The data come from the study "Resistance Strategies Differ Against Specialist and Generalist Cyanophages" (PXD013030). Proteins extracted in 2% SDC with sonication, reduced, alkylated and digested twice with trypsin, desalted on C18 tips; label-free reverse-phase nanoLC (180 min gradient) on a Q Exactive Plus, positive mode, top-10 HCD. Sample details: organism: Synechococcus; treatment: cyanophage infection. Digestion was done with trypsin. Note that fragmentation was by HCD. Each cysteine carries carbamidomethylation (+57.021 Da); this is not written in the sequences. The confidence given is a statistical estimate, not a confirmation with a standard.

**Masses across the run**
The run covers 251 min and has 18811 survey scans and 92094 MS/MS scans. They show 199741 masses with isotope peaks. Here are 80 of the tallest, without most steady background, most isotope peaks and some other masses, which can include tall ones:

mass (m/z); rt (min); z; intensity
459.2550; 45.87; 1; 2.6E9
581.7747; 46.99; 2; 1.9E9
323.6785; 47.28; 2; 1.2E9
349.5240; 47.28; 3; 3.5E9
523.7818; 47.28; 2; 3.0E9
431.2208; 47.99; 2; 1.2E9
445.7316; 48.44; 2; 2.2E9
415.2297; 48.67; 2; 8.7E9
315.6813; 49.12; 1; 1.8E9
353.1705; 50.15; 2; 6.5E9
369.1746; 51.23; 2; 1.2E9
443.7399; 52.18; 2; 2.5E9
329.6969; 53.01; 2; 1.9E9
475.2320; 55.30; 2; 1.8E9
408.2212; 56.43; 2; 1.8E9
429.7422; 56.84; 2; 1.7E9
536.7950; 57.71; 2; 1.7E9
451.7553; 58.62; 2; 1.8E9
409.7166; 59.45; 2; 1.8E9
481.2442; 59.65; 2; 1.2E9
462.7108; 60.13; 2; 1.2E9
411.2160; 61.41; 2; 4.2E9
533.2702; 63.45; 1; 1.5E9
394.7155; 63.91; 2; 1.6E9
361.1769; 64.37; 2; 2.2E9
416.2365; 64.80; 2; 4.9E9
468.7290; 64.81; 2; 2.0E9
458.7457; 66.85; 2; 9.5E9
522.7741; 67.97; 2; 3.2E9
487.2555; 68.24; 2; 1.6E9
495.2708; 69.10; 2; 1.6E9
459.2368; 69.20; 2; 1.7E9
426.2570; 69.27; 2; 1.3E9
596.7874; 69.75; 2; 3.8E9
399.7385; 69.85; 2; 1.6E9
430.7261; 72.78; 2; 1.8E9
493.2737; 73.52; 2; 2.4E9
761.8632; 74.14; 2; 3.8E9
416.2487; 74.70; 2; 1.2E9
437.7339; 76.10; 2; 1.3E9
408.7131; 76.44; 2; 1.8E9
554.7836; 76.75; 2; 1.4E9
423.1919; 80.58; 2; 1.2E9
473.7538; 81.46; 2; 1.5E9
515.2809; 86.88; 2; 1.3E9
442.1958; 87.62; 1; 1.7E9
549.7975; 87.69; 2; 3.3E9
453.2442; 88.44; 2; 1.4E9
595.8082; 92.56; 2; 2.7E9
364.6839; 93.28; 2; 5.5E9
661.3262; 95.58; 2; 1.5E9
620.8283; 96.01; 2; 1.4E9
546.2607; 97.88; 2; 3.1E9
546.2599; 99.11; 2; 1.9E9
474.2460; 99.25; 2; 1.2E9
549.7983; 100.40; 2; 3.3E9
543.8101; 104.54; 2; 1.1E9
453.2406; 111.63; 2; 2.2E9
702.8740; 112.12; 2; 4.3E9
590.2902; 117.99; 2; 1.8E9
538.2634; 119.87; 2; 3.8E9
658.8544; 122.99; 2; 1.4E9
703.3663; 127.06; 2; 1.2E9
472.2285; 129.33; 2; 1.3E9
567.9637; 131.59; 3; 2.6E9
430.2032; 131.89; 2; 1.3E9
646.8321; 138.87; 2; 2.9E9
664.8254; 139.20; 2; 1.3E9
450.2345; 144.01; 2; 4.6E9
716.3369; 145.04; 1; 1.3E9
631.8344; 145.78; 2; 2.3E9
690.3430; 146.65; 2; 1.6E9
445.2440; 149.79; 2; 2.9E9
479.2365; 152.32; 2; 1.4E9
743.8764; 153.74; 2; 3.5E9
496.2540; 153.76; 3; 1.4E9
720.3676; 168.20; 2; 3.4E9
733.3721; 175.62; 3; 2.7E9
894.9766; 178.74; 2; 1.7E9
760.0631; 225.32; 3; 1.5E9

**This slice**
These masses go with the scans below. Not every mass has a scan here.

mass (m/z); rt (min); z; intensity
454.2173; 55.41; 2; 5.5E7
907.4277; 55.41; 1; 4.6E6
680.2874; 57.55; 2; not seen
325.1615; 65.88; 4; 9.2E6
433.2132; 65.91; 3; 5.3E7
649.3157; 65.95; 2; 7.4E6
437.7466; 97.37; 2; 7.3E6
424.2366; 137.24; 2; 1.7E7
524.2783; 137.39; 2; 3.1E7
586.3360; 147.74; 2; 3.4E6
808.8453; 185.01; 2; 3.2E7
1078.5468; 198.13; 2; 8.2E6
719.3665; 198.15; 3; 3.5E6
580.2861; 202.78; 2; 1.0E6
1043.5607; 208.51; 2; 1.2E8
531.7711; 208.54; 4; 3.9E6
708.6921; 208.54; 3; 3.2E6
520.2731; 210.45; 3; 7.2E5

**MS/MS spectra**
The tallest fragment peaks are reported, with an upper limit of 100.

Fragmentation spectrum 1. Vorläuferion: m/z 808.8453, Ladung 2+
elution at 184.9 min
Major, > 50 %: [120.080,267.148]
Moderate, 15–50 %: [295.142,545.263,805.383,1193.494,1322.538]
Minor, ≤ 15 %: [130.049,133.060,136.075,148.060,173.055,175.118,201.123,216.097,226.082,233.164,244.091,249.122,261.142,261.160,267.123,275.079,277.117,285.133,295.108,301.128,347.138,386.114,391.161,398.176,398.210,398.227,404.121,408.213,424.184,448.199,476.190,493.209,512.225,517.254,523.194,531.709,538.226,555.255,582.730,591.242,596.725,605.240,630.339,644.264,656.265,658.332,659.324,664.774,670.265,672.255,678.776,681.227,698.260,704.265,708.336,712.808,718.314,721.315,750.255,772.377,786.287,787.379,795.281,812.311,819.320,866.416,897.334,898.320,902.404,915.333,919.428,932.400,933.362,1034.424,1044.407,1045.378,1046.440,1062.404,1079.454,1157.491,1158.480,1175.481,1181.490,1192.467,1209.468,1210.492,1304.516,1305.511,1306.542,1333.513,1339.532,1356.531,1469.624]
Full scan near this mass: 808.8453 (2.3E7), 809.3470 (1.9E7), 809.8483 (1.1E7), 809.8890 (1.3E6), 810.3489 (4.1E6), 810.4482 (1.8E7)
Fragment ions:
120.080	imm. F
267.148	a2
295.142	b2
805.383	y6
545.263	y4
1322.538	y10
1193.494	y9
605.240	b9++
658.332	int. PYHFI
919.428	y7
1079.454	y8
148.060	y1
285.133	int. HF
1175.481	y9-H2O
233.164	int. FI-CO
424.184	b3
1305.511	y10-NH3
277.117	int. FE
1209.468	b9
275.079	int. NC
538.226	b4
1304.516	y10-H2O
596.725	b9-NH3++
136.075	imm. Y
1356.531	b10
244.091	int. EN
261.160	int. FI
249.122	int. FE-CO
1469.624	b11
391.161	int. FEN
678.776	b10++
708.336	y5
261.142	y2
698.260	b5
1339.532	b10-NH3
226.082	int. EN-H2O
512.225	int. NPYH
812.311	b6
787.379	y6-H2O
408.213	y3
301.128	int. YH
795.281	b6-NH3
670.265	b10-NH3++
681.227	b5-NH3
531.709	y8-NH3++
130.049	y1-H2O
902.404	y7-NH3
386.114	int. ENC-H2O
216.097	int. EN-CO
404.121	int. ENC
Best candidate: FFENCNPYHFIE - almost certain

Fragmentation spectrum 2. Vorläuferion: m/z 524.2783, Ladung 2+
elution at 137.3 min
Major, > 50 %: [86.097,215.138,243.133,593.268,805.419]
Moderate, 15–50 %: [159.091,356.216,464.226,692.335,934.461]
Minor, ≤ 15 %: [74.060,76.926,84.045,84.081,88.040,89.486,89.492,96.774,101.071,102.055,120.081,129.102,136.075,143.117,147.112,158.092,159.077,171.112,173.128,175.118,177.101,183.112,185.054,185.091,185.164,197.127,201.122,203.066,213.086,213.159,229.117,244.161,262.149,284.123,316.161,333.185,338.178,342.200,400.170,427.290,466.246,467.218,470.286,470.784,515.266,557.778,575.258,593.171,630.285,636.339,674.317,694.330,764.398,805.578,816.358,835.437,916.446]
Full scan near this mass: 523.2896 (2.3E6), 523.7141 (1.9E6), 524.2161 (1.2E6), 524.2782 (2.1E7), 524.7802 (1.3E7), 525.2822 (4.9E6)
Fragment ions: none made
Best candidate: no confident match

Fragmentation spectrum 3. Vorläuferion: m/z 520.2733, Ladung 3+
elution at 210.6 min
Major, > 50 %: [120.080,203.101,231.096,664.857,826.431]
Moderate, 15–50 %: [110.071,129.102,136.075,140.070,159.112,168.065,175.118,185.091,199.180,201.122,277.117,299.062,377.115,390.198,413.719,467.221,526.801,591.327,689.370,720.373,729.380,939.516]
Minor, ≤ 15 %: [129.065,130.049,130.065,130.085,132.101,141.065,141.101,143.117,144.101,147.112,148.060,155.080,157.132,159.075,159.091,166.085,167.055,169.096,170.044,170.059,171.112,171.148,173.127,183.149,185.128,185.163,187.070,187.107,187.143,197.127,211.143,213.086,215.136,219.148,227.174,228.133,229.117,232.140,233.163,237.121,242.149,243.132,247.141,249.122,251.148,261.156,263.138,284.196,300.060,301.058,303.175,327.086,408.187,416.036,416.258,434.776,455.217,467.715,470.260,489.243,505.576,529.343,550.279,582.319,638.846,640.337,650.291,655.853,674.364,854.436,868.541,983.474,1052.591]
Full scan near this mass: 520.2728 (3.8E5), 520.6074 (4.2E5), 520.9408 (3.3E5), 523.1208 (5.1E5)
Fragment ions:
203.101	a2
664.857	y10++
120.080	imm. F
826.431	y6
231.096	b2
689.370	y5
413.719	y6++
277.117	int. EF
175.118	y1
390.198	int. FEL
526.801	y8++
939.516	y7
110.071	imm. H
591.327	y9++
729.380	y11++
720.373	y11-H2O++
199.180	int. LL-CO
303.175	y2
249.122	int. EF-CO
582.319	y9-H2O++
529.343	y4
470.260	y7++
227.174	int. LL
1052.591	y8
215.136	int. EL-CO
416.258	y3
251.148	int. LH
243.132	int. EL
242.149	int. LQ
213.086	b2-H2O
655.853	y10-H2O++
Best candidate: TEFELLHCLLQR - almost certain

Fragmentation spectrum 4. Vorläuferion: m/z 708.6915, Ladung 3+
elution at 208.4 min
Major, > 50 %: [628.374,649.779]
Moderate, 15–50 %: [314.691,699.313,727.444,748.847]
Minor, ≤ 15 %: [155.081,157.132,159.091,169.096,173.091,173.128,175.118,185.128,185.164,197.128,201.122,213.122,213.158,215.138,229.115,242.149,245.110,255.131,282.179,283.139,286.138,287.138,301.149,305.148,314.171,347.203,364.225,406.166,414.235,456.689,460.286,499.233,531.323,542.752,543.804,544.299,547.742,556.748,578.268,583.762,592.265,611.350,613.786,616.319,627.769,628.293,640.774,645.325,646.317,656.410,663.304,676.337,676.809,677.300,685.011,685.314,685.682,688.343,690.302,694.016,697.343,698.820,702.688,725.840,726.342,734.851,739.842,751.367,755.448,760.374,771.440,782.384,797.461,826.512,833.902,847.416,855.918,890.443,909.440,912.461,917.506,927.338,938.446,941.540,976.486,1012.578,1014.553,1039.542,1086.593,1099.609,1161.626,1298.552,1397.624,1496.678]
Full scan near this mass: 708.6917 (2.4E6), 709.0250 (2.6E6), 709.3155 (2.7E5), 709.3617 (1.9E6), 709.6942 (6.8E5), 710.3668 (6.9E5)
Fragment ions:
628.374	y6
314.691	y6++
727.444	y7
826.512	y8
175.118	y1
782.384	y15++
531.323	y5
855.918	y16++
702.688	prec-H2O+++
941.540	y9
173.128	int. LS-CO
201.122	int. LS
460.286	y4
283.139	b3-H2O
912.461	y17++
301.149	b3
169.096	int. PA
1099.609	y11
976.486	y18++
685.011	y19+++
1012.578	y10
1496.678	b14
347.203	y3
611.350	y6-NH3
1397.624	b13
155.081	b2-H2O
1298.552	b12
414.235	b4
173.091	b2
215.138	int. TL
364.225	y7++
185.128	int. AL
242.149	int. QI
197.128	int. VP
282.179	int. PAL
286.138	int. ADV
314.171	int. DVV
157.132	int. AL-CO
Best candidate: ATQIFPDTLSADVVPALTAR with a calcium ion in place of two protons (+37.947 Da); the site is not settled - highly likely

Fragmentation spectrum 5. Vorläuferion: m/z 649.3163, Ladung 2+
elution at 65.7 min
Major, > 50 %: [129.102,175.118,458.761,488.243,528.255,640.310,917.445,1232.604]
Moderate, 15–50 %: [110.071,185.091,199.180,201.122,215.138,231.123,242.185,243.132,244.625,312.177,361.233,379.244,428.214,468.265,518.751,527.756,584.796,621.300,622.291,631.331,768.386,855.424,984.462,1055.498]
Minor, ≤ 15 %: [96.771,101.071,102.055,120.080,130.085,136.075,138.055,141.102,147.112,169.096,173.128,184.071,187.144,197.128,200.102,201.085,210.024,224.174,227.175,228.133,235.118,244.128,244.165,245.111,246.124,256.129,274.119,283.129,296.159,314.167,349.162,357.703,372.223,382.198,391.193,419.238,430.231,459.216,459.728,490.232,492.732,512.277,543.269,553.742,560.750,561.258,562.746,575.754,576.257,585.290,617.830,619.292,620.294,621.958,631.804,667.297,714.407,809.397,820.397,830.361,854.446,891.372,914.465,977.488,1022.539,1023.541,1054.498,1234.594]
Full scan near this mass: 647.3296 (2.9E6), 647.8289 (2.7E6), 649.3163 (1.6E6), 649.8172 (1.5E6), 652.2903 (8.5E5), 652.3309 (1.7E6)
Fragment ions:
640.310	prec-H2O++
528.255	y9++
175.118	y1
631.331	y5
855.424	y7
215.138	a2
110.071	imm. H
468.265	y4
1055.498	y9
768.386	y6
243.132	b2
428.214	y7++
584.796	y10++
312.177	y2
984.462	y8
492.732	y8++
136.075	imm. Y
314.167	b3
296.159	b3-H2O
102.055	a1
830.361	b7
667.297	b6
Best candidate: ELAESHYGVHR - almost certain

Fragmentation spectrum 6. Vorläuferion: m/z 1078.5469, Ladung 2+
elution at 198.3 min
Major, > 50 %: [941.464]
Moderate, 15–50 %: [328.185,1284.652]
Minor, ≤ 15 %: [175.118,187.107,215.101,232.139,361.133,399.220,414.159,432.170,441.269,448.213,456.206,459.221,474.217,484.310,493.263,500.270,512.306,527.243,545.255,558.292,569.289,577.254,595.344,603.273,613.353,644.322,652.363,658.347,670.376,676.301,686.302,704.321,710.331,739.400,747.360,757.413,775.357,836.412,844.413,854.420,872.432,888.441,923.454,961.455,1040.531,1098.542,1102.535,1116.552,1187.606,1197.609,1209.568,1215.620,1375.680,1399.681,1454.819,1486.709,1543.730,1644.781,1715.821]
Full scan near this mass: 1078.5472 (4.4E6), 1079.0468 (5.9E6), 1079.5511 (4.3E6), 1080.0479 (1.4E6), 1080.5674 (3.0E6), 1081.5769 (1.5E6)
Fragment ions:
941.464	y9
1284.652	y12
441.269	b4
512.306	b5
1543.730	y15
613.353	b6
1215.620	b12
747.360	y7
1644.781	y16
923.454	y9-H2O
872.432	b9
232.139	y2
854.420	b9-H2O
652.363	b7-H2O
1399.681	y13
1040.531	y10
844.413	y8
1715.821	y17
577.254	y5
1197.609	b12-H2O
1486.709	y14
1116.552	b11
670.376	b7
448.213	y4
739.400	b8-H2O
595.344	b6-H2O
1098.542	b11-H2O
1187.606	y11
484.310	a5
459.221	int. DPFV
361.133	int. TGSD
175.118	y1
Best candidate: EVIVATGSDPFVPPGIETDGR - highly likely

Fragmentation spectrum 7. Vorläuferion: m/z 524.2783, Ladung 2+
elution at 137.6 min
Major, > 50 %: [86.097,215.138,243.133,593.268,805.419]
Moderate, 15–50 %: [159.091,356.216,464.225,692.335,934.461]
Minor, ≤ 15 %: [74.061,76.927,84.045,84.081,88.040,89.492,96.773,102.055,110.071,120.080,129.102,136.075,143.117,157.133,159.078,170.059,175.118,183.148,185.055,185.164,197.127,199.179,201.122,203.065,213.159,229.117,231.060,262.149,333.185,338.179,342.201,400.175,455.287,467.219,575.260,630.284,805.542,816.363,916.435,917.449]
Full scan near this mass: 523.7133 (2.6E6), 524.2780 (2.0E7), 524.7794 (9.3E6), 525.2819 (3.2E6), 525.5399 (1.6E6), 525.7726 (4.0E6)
Fragment ions: none made
Best candidate: none found

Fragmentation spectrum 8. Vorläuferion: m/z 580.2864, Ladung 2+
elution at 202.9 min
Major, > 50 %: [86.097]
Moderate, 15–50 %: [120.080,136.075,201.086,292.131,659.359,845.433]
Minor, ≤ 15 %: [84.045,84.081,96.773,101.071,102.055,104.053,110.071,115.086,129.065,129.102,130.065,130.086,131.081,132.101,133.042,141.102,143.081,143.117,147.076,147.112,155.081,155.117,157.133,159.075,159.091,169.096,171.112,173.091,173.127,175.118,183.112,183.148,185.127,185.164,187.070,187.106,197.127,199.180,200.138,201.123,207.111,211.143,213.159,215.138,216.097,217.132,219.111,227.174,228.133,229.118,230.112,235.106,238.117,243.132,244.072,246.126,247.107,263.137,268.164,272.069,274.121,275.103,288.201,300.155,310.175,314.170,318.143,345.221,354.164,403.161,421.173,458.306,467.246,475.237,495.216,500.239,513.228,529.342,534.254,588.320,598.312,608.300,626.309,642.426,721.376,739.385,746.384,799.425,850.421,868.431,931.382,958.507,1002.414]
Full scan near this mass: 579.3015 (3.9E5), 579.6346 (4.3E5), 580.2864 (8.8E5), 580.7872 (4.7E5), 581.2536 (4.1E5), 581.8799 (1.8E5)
Fragment ions:
86.097	imm. L/I
292.131	y2
845.433	y7
132.101	y1
133.042	imm. C(cam)
102.055	imm. E
608.300	b7-H2O
84.045	imm. E-H2O
129.065	b2
101.071	a2
403.161	y3-H2O
626.309	b7
274.121	y2-H2O
739.385	b8
230.112	a3
868.431	b9
534.254	y4
598.312	a7
721.376	b8-H2O
421.173	y3
495.216	b6-H2O
850.421	b9-H2O
513.228	b6
Best candidate: AGEGPTLLECL - almost certain

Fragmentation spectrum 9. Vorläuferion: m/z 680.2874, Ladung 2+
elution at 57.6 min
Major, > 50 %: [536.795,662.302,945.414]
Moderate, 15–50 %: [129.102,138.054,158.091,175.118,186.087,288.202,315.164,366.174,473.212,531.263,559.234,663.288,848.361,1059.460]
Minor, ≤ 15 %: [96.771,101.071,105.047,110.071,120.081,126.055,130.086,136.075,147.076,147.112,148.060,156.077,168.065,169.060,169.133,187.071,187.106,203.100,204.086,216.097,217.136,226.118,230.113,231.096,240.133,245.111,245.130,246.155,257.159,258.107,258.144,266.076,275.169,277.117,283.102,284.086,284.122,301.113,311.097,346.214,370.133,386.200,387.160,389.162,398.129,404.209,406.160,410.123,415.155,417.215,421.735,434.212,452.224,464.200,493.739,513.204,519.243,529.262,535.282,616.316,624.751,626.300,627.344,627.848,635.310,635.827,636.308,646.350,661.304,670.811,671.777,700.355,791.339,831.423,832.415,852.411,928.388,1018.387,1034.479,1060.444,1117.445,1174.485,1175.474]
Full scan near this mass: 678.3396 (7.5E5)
Fragment ions:
945.414	y8
662.302	y5
473.212	y8++
186.087	b2
175.118	y1
158.091	a2
848.361	y7
1059.460	y9
531.263	y4
415.155	b4
1174.485	y10
301.113	b3
791.339	y6
671.777	prec-NH3++
169.060	b2-NH3
464.200	y8-H2O++
101.071	imm. Q
417.215	y3
283.102	b3-H2O
284.086	b3-NH3
928.388	y8-NH3
387.160	a4
284.122	int. PGE
398.129	b4-NH3
Best candidate: NADNPGEMNQNR - almost certain

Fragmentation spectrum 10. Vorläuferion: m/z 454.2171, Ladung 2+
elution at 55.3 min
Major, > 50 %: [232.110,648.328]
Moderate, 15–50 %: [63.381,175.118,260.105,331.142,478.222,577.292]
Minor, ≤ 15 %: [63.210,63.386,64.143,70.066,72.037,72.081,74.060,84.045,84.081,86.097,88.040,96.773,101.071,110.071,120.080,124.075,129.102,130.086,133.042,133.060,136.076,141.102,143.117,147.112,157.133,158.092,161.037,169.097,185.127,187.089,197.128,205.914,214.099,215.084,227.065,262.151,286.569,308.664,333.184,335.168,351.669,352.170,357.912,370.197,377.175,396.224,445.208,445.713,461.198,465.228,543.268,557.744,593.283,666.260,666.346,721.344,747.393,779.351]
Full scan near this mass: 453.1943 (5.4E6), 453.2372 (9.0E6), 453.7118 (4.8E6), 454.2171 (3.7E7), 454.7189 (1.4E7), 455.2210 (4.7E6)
Fragment ions:
232.110	a2
648.328	y6
260.105	b2
478.222	y4
577.292	y5
175.118	y1
331.142	b3
133.042	a1
74.060	imm. T
72.081	imm. V
747.393	y7
445.208	prec-H2O++
377.175	y3
158.092	y1-NH3
461.198	y4-NH3
88.040	imm. D
Best candidate: CVAVTSDR - almost certain

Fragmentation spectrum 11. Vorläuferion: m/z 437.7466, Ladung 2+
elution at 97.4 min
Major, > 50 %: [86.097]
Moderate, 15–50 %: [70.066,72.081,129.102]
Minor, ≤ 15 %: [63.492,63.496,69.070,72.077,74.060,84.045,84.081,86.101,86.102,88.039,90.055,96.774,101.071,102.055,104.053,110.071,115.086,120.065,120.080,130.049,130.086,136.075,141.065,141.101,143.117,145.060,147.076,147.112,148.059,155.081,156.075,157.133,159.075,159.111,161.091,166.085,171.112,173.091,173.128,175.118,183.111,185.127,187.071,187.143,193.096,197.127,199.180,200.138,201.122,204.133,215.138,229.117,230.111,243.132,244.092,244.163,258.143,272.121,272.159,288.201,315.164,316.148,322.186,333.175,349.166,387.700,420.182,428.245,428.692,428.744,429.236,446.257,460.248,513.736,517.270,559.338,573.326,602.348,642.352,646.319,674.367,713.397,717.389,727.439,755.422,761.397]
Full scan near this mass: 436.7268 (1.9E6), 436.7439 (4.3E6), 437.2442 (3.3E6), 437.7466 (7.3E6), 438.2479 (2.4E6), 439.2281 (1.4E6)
Fragment ions:
86.097	imm. L/I
129.102	y1-H2O
173.128	a2
201.122	b2
84.081	imm. K-NH3
761.397	y7
674.367	y6
204.133	y2
102.055	imm. E
428.744	prec-H2O++
147.112	y1
84.045	imm. E-H2O
446.257	y4
333.175	y3
315.164	y3-H2O
316.148	b3
130.086	y1-NH3
559.338	y5
429.236	b4
428.245	y4-H2O
183.111	b2-H2O
88.039	imm. D
Best candidate: LSDIIEGK - almost certain

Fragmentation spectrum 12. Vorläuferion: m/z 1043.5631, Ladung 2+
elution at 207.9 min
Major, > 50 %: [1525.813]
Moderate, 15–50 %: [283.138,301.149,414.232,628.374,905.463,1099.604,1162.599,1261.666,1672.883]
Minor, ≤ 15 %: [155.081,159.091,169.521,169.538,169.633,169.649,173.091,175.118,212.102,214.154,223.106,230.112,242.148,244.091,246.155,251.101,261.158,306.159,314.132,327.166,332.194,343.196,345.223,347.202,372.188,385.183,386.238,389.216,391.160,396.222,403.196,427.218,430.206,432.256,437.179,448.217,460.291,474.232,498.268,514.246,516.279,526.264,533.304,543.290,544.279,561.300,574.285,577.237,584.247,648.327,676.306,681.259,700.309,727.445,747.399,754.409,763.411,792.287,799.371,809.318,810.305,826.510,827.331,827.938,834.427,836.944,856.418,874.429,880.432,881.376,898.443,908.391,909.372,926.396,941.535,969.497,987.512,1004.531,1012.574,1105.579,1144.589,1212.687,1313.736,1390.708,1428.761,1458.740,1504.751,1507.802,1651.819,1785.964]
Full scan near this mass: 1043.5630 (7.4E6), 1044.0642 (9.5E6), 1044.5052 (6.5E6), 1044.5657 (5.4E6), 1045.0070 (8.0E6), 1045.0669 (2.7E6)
Against scan 4, the neutral mass is about 37.94 Da lighter. Recurring here: scan 4's y1, y3, y6, y7, y8, y9, y10 and y11. Moved by the same mass, divided by the ion's charge: that scan's b14 to 1458.740, y15++ to 763.411, y16++ to 836.944.
Fragment ions:
1525.813	y15
628.374	y6
301.149	b3
414.232	b4
1099.604	y11
283.138	b3-H2O
1672.883	y16
561.300	b5
533.304	a5
836.944	y16++
727.445	y7
941.535	y9
1012.574	y10
1212.687	y12
826.510	y8
763.411	y15++
386.238	a4
1313.736	y13
347.202	y3
543.290	b5-H2O
242.148	int. QI
544.279	b5-NH3
1428.761	y14
155.081	b2-H2O
230.112	int. TQ
175.118	y1
314.132	int. PDT
1785.964	y17
214.154	int. QI-CO
261.158	int. IF
1507.802	y15-H2O
969.497	b9-H2O
389.216	int. QIF
343.196	int. TQI
987.512	b9
396.222	b4-H2O
754.409	y15-H2O++
427.218	int. PDTL
874.429	b8
246.155	y2
827.938	y16-H2O++
212.102	int. TQ-H2O
173.091	b2
514.246	int. PDTLS
1458.740	b14
856.418	b8-H2O
Best candidate: ATQIFPDTLSADVVPALTAR - almost certain

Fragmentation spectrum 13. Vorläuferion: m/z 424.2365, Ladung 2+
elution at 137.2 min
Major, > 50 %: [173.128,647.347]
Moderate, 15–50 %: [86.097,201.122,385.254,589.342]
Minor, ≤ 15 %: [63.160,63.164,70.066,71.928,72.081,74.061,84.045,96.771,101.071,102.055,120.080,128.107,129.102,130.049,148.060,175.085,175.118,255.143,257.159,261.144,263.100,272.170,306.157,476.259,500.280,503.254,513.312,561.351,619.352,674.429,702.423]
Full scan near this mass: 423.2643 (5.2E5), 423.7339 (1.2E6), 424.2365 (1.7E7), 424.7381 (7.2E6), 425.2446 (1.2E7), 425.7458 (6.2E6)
Fragment ions:
173.128	a2
647.347	y5
86.097	imm. L/I
201.122	b2
385.254	y3
120.080	imm. F
500.280	y4
72.081	imm. V
255.143	y2-NH3
272.170	y2
175.118	y1
74.061	a1
70.066	imm. P
263.100	int. FD
Best candidate: TVFDIPR - almost certain

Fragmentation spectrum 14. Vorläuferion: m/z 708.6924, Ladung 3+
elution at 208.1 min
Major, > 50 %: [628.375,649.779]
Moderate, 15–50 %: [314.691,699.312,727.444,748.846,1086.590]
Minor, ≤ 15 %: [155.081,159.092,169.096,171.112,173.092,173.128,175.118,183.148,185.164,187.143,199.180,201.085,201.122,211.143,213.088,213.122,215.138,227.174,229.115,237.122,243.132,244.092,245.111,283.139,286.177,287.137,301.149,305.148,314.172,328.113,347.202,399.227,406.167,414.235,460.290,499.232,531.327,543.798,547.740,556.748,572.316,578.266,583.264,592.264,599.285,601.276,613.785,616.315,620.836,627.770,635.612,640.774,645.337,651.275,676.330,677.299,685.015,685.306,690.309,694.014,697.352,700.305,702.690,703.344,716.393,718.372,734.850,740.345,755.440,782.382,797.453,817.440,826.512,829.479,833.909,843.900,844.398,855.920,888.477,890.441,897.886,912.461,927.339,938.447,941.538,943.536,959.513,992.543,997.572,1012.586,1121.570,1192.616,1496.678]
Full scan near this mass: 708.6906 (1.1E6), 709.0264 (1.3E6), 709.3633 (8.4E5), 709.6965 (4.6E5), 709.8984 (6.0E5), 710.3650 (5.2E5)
Same precursor as scan 4 and at about the same time. The peaks in common include that scan's y6++, y7, y8, y9, y15++, y16++, y17++ and y19+++.
Fragment ions:
628.375	y6
314.691	y6++
727.444	y7
175.118	y1
826.512	y8
782.382	y15++
855.920	y16++
702.690	prec-H2O+++
314.172	int. DVV
301.149	b3
912.461	y17++
531.327	y5
460.290	y4
941.538	y9
283.139	b3-H2O
173.092	b2
155.081	b2-H2O
286.177	int. ALT
685.015	y19+++
347.202	y3
414.235	b4
1496.678	b14
Best candidate: ATQIFPDTLSADVVPALTAR with a calcium ion in place of two protons (+37.947 Da) (unlocalised) - highly likely

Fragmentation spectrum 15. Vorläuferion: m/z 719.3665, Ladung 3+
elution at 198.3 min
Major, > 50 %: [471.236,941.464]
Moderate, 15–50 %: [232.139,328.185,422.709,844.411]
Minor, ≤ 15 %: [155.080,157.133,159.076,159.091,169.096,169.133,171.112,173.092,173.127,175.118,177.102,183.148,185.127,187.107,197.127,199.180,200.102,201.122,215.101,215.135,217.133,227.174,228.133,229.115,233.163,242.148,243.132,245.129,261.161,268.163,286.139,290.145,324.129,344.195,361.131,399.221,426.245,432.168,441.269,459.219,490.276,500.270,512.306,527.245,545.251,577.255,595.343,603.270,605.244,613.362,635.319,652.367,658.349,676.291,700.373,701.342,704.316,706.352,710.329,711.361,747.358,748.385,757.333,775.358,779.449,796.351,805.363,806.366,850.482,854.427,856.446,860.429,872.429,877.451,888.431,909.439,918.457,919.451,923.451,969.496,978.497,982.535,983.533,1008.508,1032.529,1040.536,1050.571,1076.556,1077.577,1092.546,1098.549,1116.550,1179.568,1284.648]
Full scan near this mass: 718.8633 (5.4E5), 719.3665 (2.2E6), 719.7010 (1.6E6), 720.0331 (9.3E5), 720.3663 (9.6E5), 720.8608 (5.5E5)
The same neutral mass as scan 6, at another charge and at about the same time. Recurring here: that scan's y1, y2, y5, y7, y8, y9, y10 and y12.
Fragment ions:
471.236	y9++
941.464	y9
844.411	y8
422.709	y8++
232.139	y2
175.118	y1
747.358	y7
441.269	b4
512.306	b5
577.255	y5
201.122	a2
923.451	y9-H2O
243.132	int. IE
245.129	int. PF
1116.550	b11
344.195	int. PFV
872.429	b9
854.427	b9-H2O
1040.536	y10
1098.549	b11-H2O
155.080	int. PG
1284.648	y12
197.127	int. VP
361.131	int. TGSD
459.219	int. DPFV
217.133	int. PF-CO
229.115	b2
169.133	int. VP-CO
171.112	int. VA
159.076	int. TG
173.092	int. AT
595.343	b6-H2O
652.367	b7-H2O
268.163	int. PGI
Best candidate: EVIVATGSDPFVPPGIETDGR - almost certain

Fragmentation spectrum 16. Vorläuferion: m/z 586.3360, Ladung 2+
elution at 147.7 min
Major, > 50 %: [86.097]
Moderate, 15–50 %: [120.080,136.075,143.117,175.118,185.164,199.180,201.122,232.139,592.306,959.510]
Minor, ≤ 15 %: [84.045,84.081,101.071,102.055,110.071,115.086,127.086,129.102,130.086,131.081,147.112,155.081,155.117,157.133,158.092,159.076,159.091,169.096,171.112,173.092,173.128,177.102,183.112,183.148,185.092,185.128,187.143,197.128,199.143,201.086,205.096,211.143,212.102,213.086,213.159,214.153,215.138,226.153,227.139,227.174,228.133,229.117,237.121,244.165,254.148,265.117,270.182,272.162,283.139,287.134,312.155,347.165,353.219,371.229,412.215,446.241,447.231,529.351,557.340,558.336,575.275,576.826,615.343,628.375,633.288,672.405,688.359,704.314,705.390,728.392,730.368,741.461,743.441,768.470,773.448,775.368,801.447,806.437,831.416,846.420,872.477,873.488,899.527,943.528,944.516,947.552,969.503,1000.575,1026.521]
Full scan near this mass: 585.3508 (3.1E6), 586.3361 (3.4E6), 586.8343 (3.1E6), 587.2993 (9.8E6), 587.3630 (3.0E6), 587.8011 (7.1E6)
Fragment ions:
86.097	imm. L/I
185.164	a2
959.510	y9
175.118	y1
232.139	y2
213.159	b2
688.359	y6
575.275	y5
801.447	y7
84.045	imm. E-H2O
347.165	y3
102.055	imm. E
353.219	b4-H2O
270.182	b3
371.229	b4
158.092	y1-NH3
Best candidate: IVGTLLEVN(+0.98)GR - almost certain

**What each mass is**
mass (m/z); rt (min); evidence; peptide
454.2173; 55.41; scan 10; CVAVTSDR
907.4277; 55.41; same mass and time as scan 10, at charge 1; CVAVTSDR
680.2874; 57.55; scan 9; NADNPGEMNQNR
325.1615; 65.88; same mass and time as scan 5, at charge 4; ELAESHYGVHR
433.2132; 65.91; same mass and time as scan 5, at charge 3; ELAESHYGVHR
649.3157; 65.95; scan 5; ELAESHYGVHR
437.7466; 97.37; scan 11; LSDIIEGK
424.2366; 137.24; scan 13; TVFDIPR
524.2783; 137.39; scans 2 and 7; unknown
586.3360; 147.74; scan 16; IVGTLLEVN(+0.98)GR
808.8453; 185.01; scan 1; FFENCNPYHFIE
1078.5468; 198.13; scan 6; EVIVATGSDPFVPPGIETDGR
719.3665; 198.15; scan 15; EVIVATGSDPFVPPGIETDGR
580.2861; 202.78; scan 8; AGEGPTLLECL
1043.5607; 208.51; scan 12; ATQIFPDTLSADVVPALTAR
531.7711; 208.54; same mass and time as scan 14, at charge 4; ATQIFPDTLSADVVPALTAR with a calcium ion in place of two protons (+37.947 Da) (unlocalised)
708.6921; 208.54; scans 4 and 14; ATQIFPDTLSADVVPALTAR + a calcium ion in place of two protons (+37.947 Da) (site open)
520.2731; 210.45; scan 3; TEFELLHCLLQR